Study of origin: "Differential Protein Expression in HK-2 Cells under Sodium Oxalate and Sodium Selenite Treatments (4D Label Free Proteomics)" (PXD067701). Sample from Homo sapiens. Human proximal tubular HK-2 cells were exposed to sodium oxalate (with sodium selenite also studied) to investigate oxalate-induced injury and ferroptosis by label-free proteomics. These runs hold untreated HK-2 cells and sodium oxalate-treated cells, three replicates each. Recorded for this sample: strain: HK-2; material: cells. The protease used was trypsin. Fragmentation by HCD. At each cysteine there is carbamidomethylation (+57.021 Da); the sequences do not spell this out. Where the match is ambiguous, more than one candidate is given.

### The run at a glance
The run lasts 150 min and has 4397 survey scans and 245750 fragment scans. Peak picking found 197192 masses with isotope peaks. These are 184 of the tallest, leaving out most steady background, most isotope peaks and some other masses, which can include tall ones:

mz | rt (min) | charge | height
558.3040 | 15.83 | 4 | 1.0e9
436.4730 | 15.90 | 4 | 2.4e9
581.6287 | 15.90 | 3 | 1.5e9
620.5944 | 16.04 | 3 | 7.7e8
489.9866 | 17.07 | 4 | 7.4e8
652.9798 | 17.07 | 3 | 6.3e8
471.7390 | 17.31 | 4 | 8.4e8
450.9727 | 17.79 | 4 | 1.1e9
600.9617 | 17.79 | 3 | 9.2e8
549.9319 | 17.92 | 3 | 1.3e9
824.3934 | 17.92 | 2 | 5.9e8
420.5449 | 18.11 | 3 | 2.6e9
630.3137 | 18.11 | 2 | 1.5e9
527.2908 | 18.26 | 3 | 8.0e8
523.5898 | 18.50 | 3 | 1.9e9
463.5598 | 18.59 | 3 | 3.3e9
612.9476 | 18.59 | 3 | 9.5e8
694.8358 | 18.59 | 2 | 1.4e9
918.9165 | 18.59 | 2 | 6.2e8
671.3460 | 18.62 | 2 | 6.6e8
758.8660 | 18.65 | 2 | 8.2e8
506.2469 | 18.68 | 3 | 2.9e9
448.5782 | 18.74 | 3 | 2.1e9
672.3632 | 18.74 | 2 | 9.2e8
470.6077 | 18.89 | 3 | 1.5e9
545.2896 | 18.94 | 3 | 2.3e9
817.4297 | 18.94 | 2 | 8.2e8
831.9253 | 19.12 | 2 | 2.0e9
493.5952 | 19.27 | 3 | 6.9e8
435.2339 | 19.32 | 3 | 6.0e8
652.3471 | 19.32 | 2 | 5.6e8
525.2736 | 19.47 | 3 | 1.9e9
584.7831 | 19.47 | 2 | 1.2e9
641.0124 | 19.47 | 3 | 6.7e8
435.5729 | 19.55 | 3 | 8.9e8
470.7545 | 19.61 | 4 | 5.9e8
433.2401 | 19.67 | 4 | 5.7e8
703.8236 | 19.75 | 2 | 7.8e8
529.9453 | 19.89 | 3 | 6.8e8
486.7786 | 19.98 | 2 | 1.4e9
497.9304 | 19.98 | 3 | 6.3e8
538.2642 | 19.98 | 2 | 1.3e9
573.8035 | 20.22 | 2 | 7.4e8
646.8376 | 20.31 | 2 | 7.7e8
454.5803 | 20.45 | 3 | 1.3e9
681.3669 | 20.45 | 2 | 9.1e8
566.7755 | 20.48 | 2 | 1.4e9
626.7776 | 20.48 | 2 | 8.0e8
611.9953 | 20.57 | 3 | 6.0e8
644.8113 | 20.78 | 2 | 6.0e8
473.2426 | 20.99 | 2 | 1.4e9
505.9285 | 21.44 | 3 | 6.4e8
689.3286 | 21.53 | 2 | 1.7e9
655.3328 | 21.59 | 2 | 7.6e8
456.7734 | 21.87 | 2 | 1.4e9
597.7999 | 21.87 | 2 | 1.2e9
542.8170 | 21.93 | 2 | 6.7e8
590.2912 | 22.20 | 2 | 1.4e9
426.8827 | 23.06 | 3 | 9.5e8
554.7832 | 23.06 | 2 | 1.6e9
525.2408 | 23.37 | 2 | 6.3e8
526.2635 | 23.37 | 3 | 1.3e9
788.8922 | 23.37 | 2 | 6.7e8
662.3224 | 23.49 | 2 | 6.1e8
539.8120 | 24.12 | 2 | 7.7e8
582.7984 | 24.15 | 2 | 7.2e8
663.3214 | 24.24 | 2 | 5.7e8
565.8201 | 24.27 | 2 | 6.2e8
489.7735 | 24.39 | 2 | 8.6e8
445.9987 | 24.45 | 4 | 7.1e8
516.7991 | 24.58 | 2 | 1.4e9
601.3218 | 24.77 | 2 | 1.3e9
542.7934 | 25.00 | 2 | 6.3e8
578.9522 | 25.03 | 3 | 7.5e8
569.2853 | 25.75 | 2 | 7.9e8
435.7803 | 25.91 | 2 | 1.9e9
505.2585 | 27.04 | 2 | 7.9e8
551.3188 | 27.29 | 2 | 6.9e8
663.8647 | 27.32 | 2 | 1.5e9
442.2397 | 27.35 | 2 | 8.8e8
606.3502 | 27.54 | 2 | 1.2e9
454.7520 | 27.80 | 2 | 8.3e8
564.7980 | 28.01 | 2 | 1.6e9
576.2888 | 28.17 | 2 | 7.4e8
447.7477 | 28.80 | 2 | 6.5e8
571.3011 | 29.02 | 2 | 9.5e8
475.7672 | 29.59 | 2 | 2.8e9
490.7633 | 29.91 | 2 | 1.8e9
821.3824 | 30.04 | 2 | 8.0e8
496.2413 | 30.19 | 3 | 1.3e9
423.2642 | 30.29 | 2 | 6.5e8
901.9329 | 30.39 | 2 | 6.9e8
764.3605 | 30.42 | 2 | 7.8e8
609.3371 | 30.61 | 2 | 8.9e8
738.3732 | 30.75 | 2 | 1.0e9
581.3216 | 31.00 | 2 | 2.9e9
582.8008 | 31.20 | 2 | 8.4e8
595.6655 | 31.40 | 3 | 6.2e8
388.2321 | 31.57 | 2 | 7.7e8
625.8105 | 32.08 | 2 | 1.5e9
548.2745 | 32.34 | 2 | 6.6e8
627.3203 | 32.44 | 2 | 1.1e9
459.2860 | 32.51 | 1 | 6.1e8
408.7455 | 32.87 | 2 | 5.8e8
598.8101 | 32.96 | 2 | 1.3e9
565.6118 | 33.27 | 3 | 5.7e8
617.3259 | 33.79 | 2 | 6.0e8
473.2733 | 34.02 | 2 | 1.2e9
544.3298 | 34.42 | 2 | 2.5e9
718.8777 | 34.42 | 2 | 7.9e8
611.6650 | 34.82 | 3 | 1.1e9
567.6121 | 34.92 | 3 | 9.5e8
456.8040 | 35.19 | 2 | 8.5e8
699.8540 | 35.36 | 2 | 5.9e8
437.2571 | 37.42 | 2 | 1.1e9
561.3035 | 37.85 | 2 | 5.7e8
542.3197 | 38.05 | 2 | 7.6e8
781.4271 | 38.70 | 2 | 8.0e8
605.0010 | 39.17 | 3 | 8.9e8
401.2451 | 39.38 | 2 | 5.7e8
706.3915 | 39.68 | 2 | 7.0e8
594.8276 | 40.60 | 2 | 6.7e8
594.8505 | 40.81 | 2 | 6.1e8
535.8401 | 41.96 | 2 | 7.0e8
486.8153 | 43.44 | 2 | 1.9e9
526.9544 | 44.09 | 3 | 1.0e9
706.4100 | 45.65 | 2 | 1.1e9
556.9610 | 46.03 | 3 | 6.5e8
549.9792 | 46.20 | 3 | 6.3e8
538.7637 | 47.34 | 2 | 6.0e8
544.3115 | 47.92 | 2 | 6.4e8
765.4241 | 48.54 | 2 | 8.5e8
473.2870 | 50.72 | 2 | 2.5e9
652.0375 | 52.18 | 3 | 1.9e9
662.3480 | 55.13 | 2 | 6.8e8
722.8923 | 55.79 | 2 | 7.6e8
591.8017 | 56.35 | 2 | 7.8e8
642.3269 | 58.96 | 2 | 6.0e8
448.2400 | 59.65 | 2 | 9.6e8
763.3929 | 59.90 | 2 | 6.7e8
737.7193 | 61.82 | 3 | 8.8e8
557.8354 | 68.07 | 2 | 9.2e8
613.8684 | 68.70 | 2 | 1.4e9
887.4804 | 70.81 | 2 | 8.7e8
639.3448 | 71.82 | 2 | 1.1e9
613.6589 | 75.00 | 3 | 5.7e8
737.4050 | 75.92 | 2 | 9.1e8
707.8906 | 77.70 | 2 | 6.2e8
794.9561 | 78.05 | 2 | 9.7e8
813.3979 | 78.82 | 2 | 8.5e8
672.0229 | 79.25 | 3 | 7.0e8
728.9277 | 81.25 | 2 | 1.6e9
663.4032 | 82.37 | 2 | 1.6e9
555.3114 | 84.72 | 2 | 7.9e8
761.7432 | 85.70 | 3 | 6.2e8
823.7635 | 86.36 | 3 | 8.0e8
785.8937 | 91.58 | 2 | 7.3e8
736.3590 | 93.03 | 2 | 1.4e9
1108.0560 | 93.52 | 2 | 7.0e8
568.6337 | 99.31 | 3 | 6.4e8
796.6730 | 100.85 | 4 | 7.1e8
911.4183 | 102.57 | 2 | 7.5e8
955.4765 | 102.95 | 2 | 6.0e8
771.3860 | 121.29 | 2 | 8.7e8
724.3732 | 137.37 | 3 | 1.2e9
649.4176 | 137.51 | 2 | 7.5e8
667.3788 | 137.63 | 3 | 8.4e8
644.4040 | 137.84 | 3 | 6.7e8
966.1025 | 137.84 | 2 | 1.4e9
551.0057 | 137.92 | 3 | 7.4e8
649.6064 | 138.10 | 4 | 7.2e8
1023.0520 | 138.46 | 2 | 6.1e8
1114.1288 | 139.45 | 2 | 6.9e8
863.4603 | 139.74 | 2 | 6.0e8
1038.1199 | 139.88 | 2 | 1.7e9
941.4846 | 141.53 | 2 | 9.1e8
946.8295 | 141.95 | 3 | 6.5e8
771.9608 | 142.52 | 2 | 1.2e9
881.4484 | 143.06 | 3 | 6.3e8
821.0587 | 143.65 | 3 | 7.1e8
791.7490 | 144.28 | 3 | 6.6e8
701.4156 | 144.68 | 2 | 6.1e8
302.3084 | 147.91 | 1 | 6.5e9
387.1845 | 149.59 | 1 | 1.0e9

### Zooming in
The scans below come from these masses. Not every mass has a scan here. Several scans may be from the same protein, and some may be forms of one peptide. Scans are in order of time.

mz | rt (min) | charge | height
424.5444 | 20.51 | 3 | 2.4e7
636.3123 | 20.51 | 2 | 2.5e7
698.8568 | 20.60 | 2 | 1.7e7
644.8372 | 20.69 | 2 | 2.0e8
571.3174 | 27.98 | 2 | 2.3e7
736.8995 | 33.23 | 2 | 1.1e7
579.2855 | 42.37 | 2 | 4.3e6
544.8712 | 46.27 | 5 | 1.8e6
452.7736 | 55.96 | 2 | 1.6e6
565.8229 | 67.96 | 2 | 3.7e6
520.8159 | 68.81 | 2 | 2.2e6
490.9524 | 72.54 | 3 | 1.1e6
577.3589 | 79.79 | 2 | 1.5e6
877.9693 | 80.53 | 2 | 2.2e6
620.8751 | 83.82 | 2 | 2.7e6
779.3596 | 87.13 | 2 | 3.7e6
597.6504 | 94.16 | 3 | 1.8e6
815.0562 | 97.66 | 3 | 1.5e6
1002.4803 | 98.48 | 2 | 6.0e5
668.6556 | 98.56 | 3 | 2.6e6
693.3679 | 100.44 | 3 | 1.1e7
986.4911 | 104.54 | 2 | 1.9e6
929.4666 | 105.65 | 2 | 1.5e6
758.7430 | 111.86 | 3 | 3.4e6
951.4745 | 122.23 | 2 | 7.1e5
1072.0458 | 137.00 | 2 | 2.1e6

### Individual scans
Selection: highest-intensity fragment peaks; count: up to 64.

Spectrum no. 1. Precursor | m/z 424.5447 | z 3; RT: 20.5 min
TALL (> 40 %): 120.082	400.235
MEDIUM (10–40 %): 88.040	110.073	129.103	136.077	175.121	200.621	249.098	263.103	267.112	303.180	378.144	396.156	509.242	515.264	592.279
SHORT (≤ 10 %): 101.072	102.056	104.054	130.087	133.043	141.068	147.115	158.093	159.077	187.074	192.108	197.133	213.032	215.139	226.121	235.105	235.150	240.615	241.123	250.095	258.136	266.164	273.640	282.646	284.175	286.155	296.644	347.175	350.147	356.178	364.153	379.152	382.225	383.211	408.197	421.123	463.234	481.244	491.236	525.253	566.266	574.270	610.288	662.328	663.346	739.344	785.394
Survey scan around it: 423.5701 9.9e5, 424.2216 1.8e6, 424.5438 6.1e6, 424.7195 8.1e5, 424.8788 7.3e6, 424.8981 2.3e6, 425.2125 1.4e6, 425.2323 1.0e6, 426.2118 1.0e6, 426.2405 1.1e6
Interpretation: EHELTFDPQR
Certainty: 99%
What each peak is: imm. F at 120.08 | y3 at 400.24 | y3++ at 200.62 | b3 at 396.16 | y1 at 175.12 | b2 at 267.11 | b5-H2O at 592.28 | imm. D at 88.04 | b2-H2O at 249.10 | y4 at 515.26 | b3-H2O at 378.14 | y2 at 303.18 | b4 at 509.24 | imm. H at 110.07 | int(FD) at 263.10 | b5 at 610.29 | b4-H2O at 491.24 | y5 at 662.33 | y3-NH3 at 383.21 | a1 at 102.06 | int(PQ) at 226.12 | y2-NH3 at 286.16 | y3-H2O at 382.23 | b5-H2O++ at 296.64 | b6-H2O at 739.34 | y4++ at 258.14 | imm. Q at 101.07 | a4 at 481.24 | y1-NH3 at 158.09 | y3-NH3++ at 192.11 | int(TFD) at 364.15

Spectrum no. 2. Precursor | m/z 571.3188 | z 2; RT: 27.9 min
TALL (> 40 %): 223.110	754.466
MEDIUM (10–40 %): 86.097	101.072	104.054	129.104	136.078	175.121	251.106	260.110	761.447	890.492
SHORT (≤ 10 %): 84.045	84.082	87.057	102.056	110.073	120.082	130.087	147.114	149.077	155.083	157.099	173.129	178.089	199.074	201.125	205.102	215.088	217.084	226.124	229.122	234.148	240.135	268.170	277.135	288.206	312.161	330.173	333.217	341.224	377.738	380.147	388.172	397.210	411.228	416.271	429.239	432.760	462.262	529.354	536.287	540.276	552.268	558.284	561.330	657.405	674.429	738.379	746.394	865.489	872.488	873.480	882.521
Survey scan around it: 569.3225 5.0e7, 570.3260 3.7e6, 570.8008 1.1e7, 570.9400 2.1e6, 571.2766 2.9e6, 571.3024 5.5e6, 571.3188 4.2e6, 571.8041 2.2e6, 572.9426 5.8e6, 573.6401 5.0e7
Interpretation: AGMQPQLQIR
Certainty: 99%
What each peak is: y6 at 754.47 | imm. M at 104.05 | imm. L/I at 86.10 | b3 at 260.11 | a2 at 101.07 | y1 at 175.12 | imm. Q-NH3 at 84.05 | y7-NH3 at 865.49 | y7 at 882.52 | y6++ at 377.74 | y4 at 529.35 | y5 at 657.41 | y3 at 416.27 | y2 at 288.21 | b4 at 388.17

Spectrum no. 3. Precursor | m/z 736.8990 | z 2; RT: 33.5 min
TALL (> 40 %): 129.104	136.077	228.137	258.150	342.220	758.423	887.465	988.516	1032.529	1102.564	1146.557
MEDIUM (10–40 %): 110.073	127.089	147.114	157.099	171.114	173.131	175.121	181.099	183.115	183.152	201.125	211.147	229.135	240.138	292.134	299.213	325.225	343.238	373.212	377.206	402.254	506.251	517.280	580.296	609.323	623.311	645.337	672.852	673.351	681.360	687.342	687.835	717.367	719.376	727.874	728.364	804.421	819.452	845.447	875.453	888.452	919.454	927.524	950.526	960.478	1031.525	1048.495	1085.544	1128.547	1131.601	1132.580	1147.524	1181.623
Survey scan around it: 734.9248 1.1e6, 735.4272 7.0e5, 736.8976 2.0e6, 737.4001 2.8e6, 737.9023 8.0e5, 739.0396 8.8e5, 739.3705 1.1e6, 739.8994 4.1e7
Interpretation: LGSINTELQDVQR
Certainty: 99%
What each peak is: y9 at 1102.56 | y8 at 988.52 | y6 at 758.42 | y7 at 887.47 | b3 at 258.15 | y5 at 645.34 | b2 at 171.11 | y9-NH3 at 1085.54 | b3-H2O at 240.14 | y1 at 175.12 | y4 at 517.28 | y3 at 402.25

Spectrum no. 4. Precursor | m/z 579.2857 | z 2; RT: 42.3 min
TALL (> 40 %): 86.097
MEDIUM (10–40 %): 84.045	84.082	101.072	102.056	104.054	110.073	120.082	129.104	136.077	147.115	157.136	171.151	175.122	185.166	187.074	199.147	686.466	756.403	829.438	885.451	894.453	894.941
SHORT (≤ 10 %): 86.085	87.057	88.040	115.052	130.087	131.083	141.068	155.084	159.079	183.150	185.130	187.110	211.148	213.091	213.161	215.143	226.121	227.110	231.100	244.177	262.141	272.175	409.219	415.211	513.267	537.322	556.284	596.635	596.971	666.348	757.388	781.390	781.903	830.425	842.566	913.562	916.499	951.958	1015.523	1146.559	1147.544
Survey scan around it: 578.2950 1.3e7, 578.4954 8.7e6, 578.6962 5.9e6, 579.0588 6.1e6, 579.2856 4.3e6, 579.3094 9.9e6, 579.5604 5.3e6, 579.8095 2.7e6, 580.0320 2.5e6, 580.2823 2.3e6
Interpretation: GGGTESLFFDK
Certainty: 90%
What each peak is: imm. L/I at 86.10 | y1-H2O at 129.10 | imm. K-NH3 at 84.08 | imm. E-H2O at 84.05 | imm. E at 102.06 | imm. F at 120.08 | y1 at 147.12 | y6 at 756.40 | y7 at 885.45 | y4 at 556.28 | y2 at 262.14 | imm. D at 88.04 | b2 at 115.05 | y1-NH3 at 130.09 | a2 at 87.06

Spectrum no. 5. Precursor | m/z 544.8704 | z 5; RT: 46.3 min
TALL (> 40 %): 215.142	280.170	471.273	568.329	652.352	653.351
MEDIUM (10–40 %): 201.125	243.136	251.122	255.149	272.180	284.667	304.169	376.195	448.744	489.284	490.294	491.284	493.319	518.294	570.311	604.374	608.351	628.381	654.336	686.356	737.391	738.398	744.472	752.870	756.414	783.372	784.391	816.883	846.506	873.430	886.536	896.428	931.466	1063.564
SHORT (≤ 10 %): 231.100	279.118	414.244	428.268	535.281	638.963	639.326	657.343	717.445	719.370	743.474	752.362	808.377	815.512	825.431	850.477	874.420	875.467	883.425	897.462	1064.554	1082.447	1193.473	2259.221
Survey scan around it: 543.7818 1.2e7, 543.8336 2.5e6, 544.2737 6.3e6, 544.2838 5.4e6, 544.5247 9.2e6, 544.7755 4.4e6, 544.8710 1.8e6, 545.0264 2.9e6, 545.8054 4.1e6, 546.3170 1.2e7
Interpretation: TVLSAN(deam)ADHMAQIEGLMDDVDFKAK
Certainty: 25%
Could also be: TVLSANADHMAQ(deam)IEGLMDDVDFKAK (5%)
What each peak is for the first candidate: y5 at 608.35 | y4 at 493.32 | b2 at 201.13 | b17-H2O++ at 883.43

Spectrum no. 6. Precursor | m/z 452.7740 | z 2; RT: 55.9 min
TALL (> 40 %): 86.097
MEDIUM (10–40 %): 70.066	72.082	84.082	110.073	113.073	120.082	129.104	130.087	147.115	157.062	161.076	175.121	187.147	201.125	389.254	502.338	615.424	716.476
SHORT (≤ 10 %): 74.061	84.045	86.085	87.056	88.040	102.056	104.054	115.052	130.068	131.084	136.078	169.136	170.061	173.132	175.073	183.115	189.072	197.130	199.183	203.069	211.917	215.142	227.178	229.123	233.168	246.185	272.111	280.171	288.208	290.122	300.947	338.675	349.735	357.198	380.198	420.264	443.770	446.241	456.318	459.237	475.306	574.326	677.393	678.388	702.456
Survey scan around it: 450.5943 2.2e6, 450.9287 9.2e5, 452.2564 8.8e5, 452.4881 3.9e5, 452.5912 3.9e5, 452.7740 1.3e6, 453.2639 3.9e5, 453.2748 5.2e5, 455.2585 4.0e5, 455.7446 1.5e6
Interpretation: GMTLLTIR
Certainty: 99%
What each peak is: imm. L/I at 86.10 | y4 at 502.34 | a2 at 161.08 | y6 at 716.48 | y1 at 175.12 | y3 at 389.25 | y5 at 615.42 | imm. M at 104.05 | b2 at 189.07 | imm. T at 74.06 | b3 at 290.12 | b3-H2O at 272.11 | precursor-H2O++ at 443.77 | y2 at 288.21 | y6-H2O++ at 349.74

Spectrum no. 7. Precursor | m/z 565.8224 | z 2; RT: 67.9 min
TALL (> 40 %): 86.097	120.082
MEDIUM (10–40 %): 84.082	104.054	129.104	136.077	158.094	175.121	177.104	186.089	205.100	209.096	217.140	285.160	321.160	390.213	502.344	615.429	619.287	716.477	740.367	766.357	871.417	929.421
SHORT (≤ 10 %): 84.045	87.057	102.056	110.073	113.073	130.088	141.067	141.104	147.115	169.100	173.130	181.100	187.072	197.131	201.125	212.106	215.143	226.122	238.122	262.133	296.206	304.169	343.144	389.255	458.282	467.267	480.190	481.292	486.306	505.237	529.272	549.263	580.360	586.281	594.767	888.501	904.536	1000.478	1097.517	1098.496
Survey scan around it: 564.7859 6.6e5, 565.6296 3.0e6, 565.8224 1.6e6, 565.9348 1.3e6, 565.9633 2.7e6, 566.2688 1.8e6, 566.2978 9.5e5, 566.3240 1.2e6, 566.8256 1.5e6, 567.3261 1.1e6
Compared with scan 6, the neutral mass is about 226.10 Da heavier. The peaks in common include that scan's y1, y3, y4, y5 and y6.
Interpretation: EPGMTLLTIR
Certainty: 99%
What each peak is: imm. L/I at 86.10 | imm. M at 104.05 | y6 at 716.48 | y5 at 615.43 | y4 at 502.34 | y1 at 175.12 | y1-NH3 at 158.09 | b2-H2O at 209.10 | y3 at 389.26 | y8 at 904.54 | a1 at 102.06 | imm. E-H2O at 84.05

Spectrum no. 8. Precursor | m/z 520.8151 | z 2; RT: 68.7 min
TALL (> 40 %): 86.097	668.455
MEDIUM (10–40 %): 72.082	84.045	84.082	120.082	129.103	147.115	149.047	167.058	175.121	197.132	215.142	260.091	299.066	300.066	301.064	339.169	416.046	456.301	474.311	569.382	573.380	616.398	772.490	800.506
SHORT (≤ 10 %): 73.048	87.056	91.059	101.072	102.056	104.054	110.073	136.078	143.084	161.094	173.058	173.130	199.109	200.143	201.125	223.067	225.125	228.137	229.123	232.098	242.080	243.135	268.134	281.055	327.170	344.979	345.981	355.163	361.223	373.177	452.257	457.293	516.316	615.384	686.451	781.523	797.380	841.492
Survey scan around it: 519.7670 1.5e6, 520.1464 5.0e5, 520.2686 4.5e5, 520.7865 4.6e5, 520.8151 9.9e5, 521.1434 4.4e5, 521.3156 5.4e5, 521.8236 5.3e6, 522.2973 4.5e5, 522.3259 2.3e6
Interpretation: DGSIVLPLAR
Certainty: 99%
What each peak is: imm. L/I at 86.10 | y6 at 668.46 | y4 at 456.30 | y5 at 569.38 | y1 at 175.12 | imm. V at 72.08 | b3 at 260.09 | b3-H2O at 242.08 | b4-H2O at 355.16 | b2 at 173.06 | b4 at 373.18 | a3 at 232.10

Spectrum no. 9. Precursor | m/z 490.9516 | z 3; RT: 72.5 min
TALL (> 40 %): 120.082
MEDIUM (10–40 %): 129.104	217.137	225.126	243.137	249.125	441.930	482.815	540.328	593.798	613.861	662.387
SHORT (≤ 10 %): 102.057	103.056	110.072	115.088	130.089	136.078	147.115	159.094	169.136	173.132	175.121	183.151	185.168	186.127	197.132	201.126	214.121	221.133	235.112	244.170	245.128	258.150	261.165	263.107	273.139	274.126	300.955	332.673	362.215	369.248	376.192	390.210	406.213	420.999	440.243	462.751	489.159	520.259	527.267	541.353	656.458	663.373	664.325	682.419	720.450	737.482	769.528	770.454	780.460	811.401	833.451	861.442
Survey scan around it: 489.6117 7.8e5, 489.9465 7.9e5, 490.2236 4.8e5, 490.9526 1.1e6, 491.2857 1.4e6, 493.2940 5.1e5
Interpretation: FPFDVQPVPLRR
Certainty: 99%
What each peak is: imm. F at 120.08 | y10++ at 613.86 | y11+++ at 441.93 | y9++ at 540.33 | y8++ at 482.82 | y11++ at 662.39 | a2 at 217.14 | y1 at 175.12 | y4 at 541.35 | int(FD) at 263.11 | int(FD-CO) at 235.11 | y6-NH3 at 720.45 | y6++ at 369.25 | int(PV) at 197.13 | int(PV-CO) at 169.14 | b2 at 245.13 | y6 at 737.48

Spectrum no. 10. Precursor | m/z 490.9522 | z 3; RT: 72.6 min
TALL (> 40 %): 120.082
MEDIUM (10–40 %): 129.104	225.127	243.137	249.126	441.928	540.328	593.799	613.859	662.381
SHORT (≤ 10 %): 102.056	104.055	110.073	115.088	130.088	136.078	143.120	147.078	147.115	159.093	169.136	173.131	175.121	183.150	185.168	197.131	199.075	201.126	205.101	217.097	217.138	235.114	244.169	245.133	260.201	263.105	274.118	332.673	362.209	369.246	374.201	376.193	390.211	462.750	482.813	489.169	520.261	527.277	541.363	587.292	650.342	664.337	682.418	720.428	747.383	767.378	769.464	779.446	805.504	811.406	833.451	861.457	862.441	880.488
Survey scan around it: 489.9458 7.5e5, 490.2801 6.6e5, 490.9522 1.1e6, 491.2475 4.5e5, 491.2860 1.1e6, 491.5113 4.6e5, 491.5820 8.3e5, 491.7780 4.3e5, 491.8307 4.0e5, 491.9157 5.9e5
Same precursor as scan 9 and at about the same time. The peaks in common include that scan's y1, y4, y6++, y8++, y9++, y10++, y11++ and y11+++.
Interpretation: FPFDVQPVPLRR
Certainty: 99%
What each peak is: imm. F at 120.08 | y10++ at 613.86 | y9++ at 540.33 | y11+++ at 441.93 | y11++ at 662.38 | a2 at 217.14 | y8++ at 482.81 | y1 at 175.12 | y4 at 541.36 | y6++ at 369.25 | b2 at 245.13 | int(PFDVQ) at 587.29

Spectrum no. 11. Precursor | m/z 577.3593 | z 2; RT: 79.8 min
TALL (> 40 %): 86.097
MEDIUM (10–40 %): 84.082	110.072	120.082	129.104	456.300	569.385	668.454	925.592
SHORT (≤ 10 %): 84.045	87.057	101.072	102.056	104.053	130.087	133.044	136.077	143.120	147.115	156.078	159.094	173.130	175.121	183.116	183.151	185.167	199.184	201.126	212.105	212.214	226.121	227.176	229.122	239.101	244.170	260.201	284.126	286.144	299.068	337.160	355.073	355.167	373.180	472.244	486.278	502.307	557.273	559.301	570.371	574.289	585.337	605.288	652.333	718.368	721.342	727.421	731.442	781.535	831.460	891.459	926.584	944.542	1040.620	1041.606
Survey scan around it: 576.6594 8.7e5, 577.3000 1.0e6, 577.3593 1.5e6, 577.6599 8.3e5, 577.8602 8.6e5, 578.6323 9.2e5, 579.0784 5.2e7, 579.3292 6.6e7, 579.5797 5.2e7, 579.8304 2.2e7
Against scan 8, this peptide measures about 113.09 Da heavier. Recurring here: scan 8's y1, y4, y5 and y6. Shifted by that mass: scan 8's b2 to 286.14 (b3 here), b3 to 373.18 (b4 here).
Interpretation: IDGSIVLPLAR
Certainty: 99%
What each peak is: imm. L/I at 86.10 | y6 at 668.45 | y4 at 456.30 | y9 at 925.59 | y5 at 569.39 | y10 at 1040.62 | b2 at 229.12 | y1 at 175.12 | y7 at 781.54 | b4-H2O at 355.17 | a2 at 201.13 | b4 at 373.18 | b3 at 286.14 | b6 at 585.34

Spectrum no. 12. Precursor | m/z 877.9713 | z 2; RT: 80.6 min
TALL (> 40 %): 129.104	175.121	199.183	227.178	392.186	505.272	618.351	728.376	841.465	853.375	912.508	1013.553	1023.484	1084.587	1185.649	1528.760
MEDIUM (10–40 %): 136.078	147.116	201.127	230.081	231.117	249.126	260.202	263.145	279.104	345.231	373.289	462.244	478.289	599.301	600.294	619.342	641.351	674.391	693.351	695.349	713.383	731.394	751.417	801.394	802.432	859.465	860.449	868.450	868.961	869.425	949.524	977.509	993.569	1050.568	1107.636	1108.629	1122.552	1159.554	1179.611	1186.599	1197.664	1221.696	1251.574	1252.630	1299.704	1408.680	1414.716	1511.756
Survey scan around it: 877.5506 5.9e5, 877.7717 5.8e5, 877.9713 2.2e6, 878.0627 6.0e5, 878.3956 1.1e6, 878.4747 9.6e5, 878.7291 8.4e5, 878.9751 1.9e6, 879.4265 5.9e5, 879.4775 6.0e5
Interpretation: LINDNTATALSYGVFR
Certainty: 99%
What each peak is: y9 at 1013.55 | y10 at 1084.59 | a2 at 199.18 | y6 at 728.38 | y8 at 912.51 | y7 at 841.47 | y11 at 1185.65 | y14 at 1528.76 | b2 at 227.18 | y1 at 175.12 | y12 at 1299.70 | precursor-H2O++ at 868.96 | y13 at 1414.72 | y5 at 641.35 | imm. Y at 136.08 | y4 at 478.29

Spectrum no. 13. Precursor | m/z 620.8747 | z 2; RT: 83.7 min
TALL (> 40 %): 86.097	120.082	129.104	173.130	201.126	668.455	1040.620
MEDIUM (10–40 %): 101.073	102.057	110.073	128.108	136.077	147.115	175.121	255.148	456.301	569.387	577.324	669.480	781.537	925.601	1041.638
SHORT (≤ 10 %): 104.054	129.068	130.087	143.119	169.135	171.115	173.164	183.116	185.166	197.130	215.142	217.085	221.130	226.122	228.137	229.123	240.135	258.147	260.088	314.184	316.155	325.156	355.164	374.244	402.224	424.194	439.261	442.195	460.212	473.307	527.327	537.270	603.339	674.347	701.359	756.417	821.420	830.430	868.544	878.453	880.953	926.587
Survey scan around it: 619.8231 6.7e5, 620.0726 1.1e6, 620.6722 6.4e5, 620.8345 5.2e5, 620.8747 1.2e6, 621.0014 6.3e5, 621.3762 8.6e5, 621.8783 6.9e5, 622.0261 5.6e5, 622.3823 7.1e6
Compared with scan 11, this peptide measures about 87.03 Da heavier. Recurring here: scan 11's y1, y4, y5, y6, y7, y9 and y10. Moved by the same mass: that scan's b2 to 316.16 (b3 here), b4 to 460.21 (b5 here).
Interpretation: SIDGSIVLPLAR
Certainty: 99%
What each peak is: a2 at 173.13 | imm. L/I at 86.10 | y10 at 1040.62 | y6 at 668.46 | b2 at 201.13 | y4 at 456.30 | y5 at 569.39 | y9 at 925.60 | y1 at 175.12 | y7 at 781.54 | int(GSI) at 258.15 | int(ID) at 229.12 | b3 at 316.16 | b2-H2O at 183.12 | b5-H2O at 442.20 | b4-H2O at 355.16 | b5 at 460.21

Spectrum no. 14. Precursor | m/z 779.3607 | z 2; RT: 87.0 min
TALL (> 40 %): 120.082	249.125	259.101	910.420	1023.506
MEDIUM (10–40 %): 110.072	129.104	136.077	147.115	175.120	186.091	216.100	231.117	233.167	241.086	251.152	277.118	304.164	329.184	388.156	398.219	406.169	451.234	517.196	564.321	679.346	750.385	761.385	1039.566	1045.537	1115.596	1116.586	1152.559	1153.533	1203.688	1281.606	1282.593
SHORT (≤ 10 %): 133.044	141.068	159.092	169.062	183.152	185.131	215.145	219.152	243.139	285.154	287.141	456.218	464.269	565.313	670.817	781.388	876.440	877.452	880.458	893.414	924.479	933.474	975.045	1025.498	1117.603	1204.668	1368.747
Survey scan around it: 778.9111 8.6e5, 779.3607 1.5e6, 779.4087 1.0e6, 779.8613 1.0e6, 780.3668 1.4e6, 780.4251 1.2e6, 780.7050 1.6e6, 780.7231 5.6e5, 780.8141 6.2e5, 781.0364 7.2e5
Interpretation: EFEELCADLFER
Certainty: 99%
What each peak is: y7 at 910.42 | imm. F at 120.08 | y8 at 1023.51 | a2 at 249.13 | y6 at 750.39 | y9 at 1152.56 | y1 at 175.12 | y4 at 564.32 | y10 at 1281.61 | y5 at 679.35 | b2 at 277.12 | b3-H2O at 388.16 | b4-H2O at 517.20 | y3 at 451.23 | b3 at 406.17 | y2 at 304.16 | imm. C(cam) at 133.04 | y2-NH3 at 287.14

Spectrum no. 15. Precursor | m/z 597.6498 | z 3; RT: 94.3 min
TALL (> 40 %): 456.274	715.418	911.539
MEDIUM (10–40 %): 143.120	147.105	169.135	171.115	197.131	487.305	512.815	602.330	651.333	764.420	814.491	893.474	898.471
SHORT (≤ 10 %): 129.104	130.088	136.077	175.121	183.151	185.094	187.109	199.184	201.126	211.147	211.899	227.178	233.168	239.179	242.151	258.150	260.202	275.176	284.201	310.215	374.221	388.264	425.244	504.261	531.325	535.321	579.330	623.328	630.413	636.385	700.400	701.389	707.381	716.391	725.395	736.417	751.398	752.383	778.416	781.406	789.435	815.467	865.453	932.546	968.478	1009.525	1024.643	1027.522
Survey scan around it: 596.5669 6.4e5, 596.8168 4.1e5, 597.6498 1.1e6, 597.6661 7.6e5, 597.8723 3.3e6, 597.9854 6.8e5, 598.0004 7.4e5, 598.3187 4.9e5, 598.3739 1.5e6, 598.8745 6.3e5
Interpretation: RPYSFIEFDTFIQK
Certainty: 90%
What each peak is: b5 at 651.33 | b7 at 893.47 | b6 at 764.42 | y7 at 898.47 | y1-H2O at 129.10 | y5 at 636.39 | imm. Y at 136.08 | y1-NH3 at 130.09 | a6 at 736.42 | y6 at 751.40 | y8 at 1027.52 | b4 at 504.26 | y2 at 275.18 | y3 at 388.26 | y2-NH3 at 258.15 | y4 at 535.32 | y8-H2O at 1009.53

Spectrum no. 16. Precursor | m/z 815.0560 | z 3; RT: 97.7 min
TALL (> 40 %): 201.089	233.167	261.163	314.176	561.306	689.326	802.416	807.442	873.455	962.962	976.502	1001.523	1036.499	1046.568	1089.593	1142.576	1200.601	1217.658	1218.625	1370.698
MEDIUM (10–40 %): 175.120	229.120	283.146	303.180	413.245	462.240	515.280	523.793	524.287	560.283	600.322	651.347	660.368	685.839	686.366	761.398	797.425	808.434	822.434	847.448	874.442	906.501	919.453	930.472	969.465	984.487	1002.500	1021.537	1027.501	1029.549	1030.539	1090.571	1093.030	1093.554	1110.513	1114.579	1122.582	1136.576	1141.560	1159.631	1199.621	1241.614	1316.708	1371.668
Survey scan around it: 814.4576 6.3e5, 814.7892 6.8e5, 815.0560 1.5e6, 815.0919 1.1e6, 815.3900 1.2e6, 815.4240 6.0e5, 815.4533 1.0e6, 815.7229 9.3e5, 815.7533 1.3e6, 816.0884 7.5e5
Interpretation: FQDTSQYVCAELQALEQEQR
Certainty: 90%
What each peak is: y7 at 873.46 | y6 at 802.42 | y5 at 689.33 | y1 at 175.12 | y4 at 560.28 | y8-NH3 at 984.49 | y2 at 303.18

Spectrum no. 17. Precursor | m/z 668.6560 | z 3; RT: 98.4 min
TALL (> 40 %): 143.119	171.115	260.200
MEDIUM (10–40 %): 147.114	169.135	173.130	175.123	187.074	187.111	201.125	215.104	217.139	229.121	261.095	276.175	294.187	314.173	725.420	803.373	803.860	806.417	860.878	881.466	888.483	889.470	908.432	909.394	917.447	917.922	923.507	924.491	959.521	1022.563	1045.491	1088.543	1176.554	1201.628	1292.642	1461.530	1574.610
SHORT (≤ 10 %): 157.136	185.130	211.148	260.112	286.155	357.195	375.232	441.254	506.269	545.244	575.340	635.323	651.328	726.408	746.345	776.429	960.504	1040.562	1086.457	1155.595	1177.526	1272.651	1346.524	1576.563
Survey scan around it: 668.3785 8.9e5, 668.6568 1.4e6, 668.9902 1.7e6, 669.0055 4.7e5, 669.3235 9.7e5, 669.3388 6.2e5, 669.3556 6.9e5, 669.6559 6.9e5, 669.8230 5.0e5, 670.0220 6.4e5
Interpretation: AVLDNSDLMHCLEMDIK
Certainty: 99%
What each peak is: a2 at 143.12 | b2 at 171.12 | y2 at 260.20 | y1 at 147.11 | y14++ at 860.88 | y8 at 1045.49 | y7 at 908.43 | y13++ at 803.37 | y4 at 506.27 | y3 at 375.23 | y12++ at 746.35

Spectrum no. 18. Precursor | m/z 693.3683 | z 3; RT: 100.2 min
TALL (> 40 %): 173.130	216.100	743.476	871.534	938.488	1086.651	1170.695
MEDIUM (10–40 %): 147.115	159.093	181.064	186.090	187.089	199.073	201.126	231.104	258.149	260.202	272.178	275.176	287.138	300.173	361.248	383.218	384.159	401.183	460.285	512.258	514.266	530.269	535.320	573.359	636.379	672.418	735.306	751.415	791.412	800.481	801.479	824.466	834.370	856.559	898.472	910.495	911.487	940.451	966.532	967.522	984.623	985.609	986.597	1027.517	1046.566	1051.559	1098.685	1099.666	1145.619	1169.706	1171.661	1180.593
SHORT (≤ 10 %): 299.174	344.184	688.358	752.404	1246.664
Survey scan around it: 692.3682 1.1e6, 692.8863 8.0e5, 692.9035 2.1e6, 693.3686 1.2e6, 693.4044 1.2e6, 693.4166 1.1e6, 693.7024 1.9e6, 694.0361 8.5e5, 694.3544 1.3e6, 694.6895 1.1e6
Compared with scan 15, this peptide measures about 287.16 Da heavier. Recurring here: that scan's y2, y4, y5, y6, y7 and y8. Moved by the same mass: that scan's b4 to 791.41 (b7 here), b5 to 938.49 (b8 here), b6 to 1051.56 (b9 here).
Interpretation: TVSRPYSFIEFDTFIQK
Certainty: 99%
What each peak is: b8 at 938.49 | a2 at 173.13 | y1 at 147.12 | y7 at 898.47 | y8 at 1027.52 | y6 at 751.42 | b7 at 791.41 | b9 at 1051.56 | b2 at 201.13 | y5 at 636.38 | b10 at 1180.59 | y8++ at 514.27 | y2 at 275.18 | y2-NH3 at 258.15 | y4 at 535.32 | b6-NH3++ at 344.18

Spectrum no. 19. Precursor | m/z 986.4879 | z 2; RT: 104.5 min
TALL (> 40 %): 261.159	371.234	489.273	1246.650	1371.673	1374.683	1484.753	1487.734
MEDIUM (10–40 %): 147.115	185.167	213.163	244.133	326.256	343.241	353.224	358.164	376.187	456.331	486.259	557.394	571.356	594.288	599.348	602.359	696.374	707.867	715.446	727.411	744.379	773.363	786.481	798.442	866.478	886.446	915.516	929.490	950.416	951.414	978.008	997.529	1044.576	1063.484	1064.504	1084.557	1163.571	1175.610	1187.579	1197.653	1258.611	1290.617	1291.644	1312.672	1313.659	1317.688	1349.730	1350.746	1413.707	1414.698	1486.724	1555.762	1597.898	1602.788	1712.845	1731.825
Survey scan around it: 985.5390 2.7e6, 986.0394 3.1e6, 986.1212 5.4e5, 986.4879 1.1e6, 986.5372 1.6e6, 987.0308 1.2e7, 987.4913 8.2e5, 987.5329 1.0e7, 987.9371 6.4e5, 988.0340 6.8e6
Interpretation: NSSQGSVDLSMGLSSFISR
Certainty: 90%
What each peak is: b13-H2O at 1258.61 | y10 at 1084.56 | y12 at 1312.67 | y15 at 1555.76 | y8 at 866.48 | y9 at 997.53 | y11 at 1197.65 | y6 at 696.37
Likely co-fragmented peptide: KIEDLGAAMEEALILDNK, charge 2, m/z 987.03; its peaks: y1 at 147.12 | y2 at 261.16 | b3 at 371.23 | y3 at 376.19 | b4 at 486.26 | y4 at 489.27 | b5 at 599.35 | y5 at 602.36 | y6 at 715.45 | b7 at 727.41 | y7 at 786.48 | b8 at 798.44 | b9 at 929.49 | y10 at 1175.61 | b11 at 1187.58 | y11 at 1246.65 | y12 at 1317.69

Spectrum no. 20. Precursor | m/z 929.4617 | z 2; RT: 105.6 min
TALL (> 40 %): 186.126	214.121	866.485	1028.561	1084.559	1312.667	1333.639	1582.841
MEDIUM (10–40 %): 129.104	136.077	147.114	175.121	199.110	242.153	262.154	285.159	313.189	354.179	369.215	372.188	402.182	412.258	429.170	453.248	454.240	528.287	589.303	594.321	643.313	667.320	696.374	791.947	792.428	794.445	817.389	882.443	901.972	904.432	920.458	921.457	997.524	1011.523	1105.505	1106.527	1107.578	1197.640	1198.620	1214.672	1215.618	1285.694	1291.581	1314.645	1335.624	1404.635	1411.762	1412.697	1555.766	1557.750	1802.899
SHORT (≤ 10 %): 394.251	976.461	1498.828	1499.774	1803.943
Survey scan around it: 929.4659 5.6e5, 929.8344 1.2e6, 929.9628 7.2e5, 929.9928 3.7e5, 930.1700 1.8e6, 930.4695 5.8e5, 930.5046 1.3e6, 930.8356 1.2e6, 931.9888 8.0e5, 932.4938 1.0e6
Compared with scan 19, this peptide measures about 114.05 Da lighter. Shared peaks include that scan's y6, y8, y9, y10, y11 and y12.
Interpretation: SSQGSVDLSMGLSSFISR
Certainty: 90%
What each peak is: y10 at 1084.56 | y12 at 1312.67 | y8 at 866.49 | y11 at 1197.64 | y9 at 997.52 | y6 at 696.37 | y1 at 175.12 | y7-NH3 at 792.43 | b5-H2O at 429.17 | precursor-H2O++ at 920.46 | y2 at 262.15

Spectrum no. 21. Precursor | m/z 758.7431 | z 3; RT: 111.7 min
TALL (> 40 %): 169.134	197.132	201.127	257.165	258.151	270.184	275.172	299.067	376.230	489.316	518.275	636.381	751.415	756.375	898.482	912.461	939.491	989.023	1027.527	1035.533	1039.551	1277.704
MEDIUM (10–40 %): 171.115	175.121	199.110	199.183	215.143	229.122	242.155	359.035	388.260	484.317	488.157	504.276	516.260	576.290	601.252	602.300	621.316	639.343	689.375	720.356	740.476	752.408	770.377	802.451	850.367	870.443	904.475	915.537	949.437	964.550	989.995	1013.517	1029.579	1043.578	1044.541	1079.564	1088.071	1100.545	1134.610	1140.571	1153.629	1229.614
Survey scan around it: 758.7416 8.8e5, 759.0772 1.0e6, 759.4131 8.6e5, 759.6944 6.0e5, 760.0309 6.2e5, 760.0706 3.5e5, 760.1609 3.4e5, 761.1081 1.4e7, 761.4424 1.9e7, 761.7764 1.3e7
Relative to scan 18, this peptide measures about 196.12 Da heavier. Recurring here: that scan's y2, y5, y6, y7 and y8. Moved by the same mass: that scan's b8 to 1134.61 (b10 here).
Interpretation: VPTVSRPYSFIEFDTFIQK
Certainty: 99%
What each peak is: y17++ at 1039.55 | y8 at 1027.53 | y2 at 275.17 | y7 at 898.48 | y2-NH3 at 258.15 | a3 at 270.18 | a2 at 169.13 | b2 at 197.13 | y16++ at 989.02 | y6 at 751.42 | y5 at 636.38 | y15++ at 939.49 | y2-H2O at 257.17 | y18++ at 1088.07 | y3 at 388.26 | b10 at 1134.61 | b15++ at 870.44 | y18-NH3++ at 1079.56

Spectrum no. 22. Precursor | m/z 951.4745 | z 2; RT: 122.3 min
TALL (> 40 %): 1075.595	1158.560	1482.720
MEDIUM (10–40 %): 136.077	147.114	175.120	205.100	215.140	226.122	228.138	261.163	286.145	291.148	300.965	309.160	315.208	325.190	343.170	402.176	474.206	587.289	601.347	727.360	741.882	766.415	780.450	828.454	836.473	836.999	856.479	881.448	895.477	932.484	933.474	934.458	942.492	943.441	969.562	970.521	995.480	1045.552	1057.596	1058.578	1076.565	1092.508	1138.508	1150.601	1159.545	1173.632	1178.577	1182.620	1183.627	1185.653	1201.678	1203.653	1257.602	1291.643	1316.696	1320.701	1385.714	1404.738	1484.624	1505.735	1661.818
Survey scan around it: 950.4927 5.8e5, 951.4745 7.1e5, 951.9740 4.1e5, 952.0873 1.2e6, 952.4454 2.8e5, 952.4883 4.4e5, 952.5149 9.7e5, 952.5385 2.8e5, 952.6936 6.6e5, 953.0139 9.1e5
Interpretation: FGSQPQVYNDFLDIMK
Certainty: 99%
What each peak is: y12 at 1482.72 | y9 at 1158.56 | imm. Y at 136.08 | b2 at 205.10 | y1 at 147.11 | y8 at 995.48 | y12++ at 741.88 | int(PQV) at 325.19 | y10 at 1257.60 | y6 at 766.42 | b4-H2O at 402.18 | y7 at 881.45 | y5-H2O at 601.35

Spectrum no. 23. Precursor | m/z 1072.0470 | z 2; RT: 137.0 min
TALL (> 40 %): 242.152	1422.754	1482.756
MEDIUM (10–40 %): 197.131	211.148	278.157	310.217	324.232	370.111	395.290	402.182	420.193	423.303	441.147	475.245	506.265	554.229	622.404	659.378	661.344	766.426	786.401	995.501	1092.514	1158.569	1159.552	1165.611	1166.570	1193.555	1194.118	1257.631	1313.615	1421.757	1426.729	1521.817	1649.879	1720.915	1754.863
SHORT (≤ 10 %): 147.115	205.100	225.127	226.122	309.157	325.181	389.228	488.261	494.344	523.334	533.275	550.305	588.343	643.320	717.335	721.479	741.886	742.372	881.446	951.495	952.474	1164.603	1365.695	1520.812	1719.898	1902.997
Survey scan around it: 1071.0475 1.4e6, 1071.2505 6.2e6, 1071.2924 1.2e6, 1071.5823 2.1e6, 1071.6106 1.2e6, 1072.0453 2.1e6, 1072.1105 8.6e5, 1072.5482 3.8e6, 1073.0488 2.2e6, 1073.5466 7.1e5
Against scan 22, this peptide measures about 241.14 Da heavier. Shared peaks include that scan's y1, y6, y7, y8, y9 and y12++.
Interpretation: LQFGSQPQVYNDFLDIMK
Certainty: 99%
What each peak is: y12 at 1482.76 | b2 at 242.15 | y9 at 1158.57 | y10 at 1257.63 | y8 at 995.50 | y6 at 766.43 | int(QFGS) at 420.19 | y2 at 278.16 | b6 at 661.34 | y15 at 1754.86 | y4 at 506.27 | b6-H2O at 643.32 | y12++ at 741.89 | y7 at 881.45 | b2-NH3 at 225.13 | y1 at 147.12 | b3 at 389.23 | b5 at 533.28 | y4-H2O at 488.26

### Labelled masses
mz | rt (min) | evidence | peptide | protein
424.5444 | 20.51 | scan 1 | EHELTFDPQR | HYOU1
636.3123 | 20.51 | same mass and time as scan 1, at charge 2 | EHELTFDPQR | HYOU1
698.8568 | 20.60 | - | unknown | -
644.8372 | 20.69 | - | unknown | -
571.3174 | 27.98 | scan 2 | AGMQPQLQIR | HYOU1
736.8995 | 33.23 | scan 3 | LGSINTELQDVQR | SEC22B
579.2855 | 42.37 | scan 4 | GGGTESLFFDK | SIN3A
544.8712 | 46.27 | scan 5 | TVLSAN(deam)ADHMAQIEGLMDDVDFKAK (only a guess) | HYOU1, if the peptide is right
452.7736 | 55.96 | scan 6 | GMTLLTIR | AIDA
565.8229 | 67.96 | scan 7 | EPGMTLLTIR | AIDA
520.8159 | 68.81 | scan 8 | DGSIVLPLAR | ATP13A1
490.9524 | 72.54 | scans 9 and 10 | FPFDVQPVPLRR | AIDA
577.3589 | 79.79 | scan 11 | IDGSIVLPLAR | ATP13A1
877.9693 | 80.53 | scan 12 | LINDNTATALSYGVFR | HYOU1
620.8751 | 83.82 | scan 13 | SIDGSIVLPLAR | ATP13A1
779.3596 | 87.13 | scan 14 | EFEELCADLFER | HYOU1
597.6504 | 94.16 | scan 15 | RPYSFIEFDTFIQK | SEC22B
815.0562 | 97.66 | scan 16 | FQDTSQYVCAELQALEQEQR | EHBP1L1
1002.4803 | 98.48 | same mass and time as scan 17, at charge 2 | AVLDNSDLMHCLEMDIK | KCTD14
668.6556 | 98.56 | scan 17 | AVLDNSDLMHCLEMDIK | KCTD14
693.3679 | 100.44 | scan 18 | TVSRPYSFIEFDTFIQK | SEC22B
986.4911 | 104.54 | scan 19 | NSSQGSVDLSMGLSSFISR | FOXK1
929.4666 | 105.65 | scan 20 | SSQGSVDLSMGLSSFISR | FOXK1
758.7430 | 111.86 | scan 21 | VPTVSRPYSFIEFDTFIQK | SEC22B
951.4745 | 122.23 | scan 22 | FGSQPQVYNDFLDIMK | SIN3A
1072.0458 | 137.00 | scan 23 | LQFGSQPQVYNDFLDIMK | SIN3A

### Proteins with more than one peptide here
- Scans 1, 2, 12 and 14: 4 peptides of Hypoxia up-regulated protein 1 (HYOU1, Q9Y4L1). These scans cover residues 122-131, 202-217, 253-262 and 347-358 of its 999 residues. Scan 5 may belong here too.
- Scans 3, 15, 18 and 21: 4 peptides of Vesicle-trafficking protein SEC22b (SEC22B, O75396). These scans cover residues 103-121 and 135-147 of its 215 residues.
- Scans 4, 22 and 23: 3 peptides of Paired amphipathic helix protein Sin3a (SIN3A, Q96ST3). These scans cover residues 135-152 and 459-469 of its 1273 residues.
- Scans 6, 7, 9 and 10: 3 peptides of Axin interactor, dorsalization-associated protein (AIDA, Q96BJ3). These scans cover residues 108-119 and 163-172 of its 306 residues.
- Scans 8, 11 and 13: 3 peptides of Endoplasmic reticulum transmembrane helix translocase (ATP13A1, Q9HD20). These scans cover residues 786-797 of its 1204 residues.
- Scans 19 and 20: 2 peptides of Forkhead box protein K1 (FOXK1, P85037). These scans cover residues 128-146 of its 733 residues.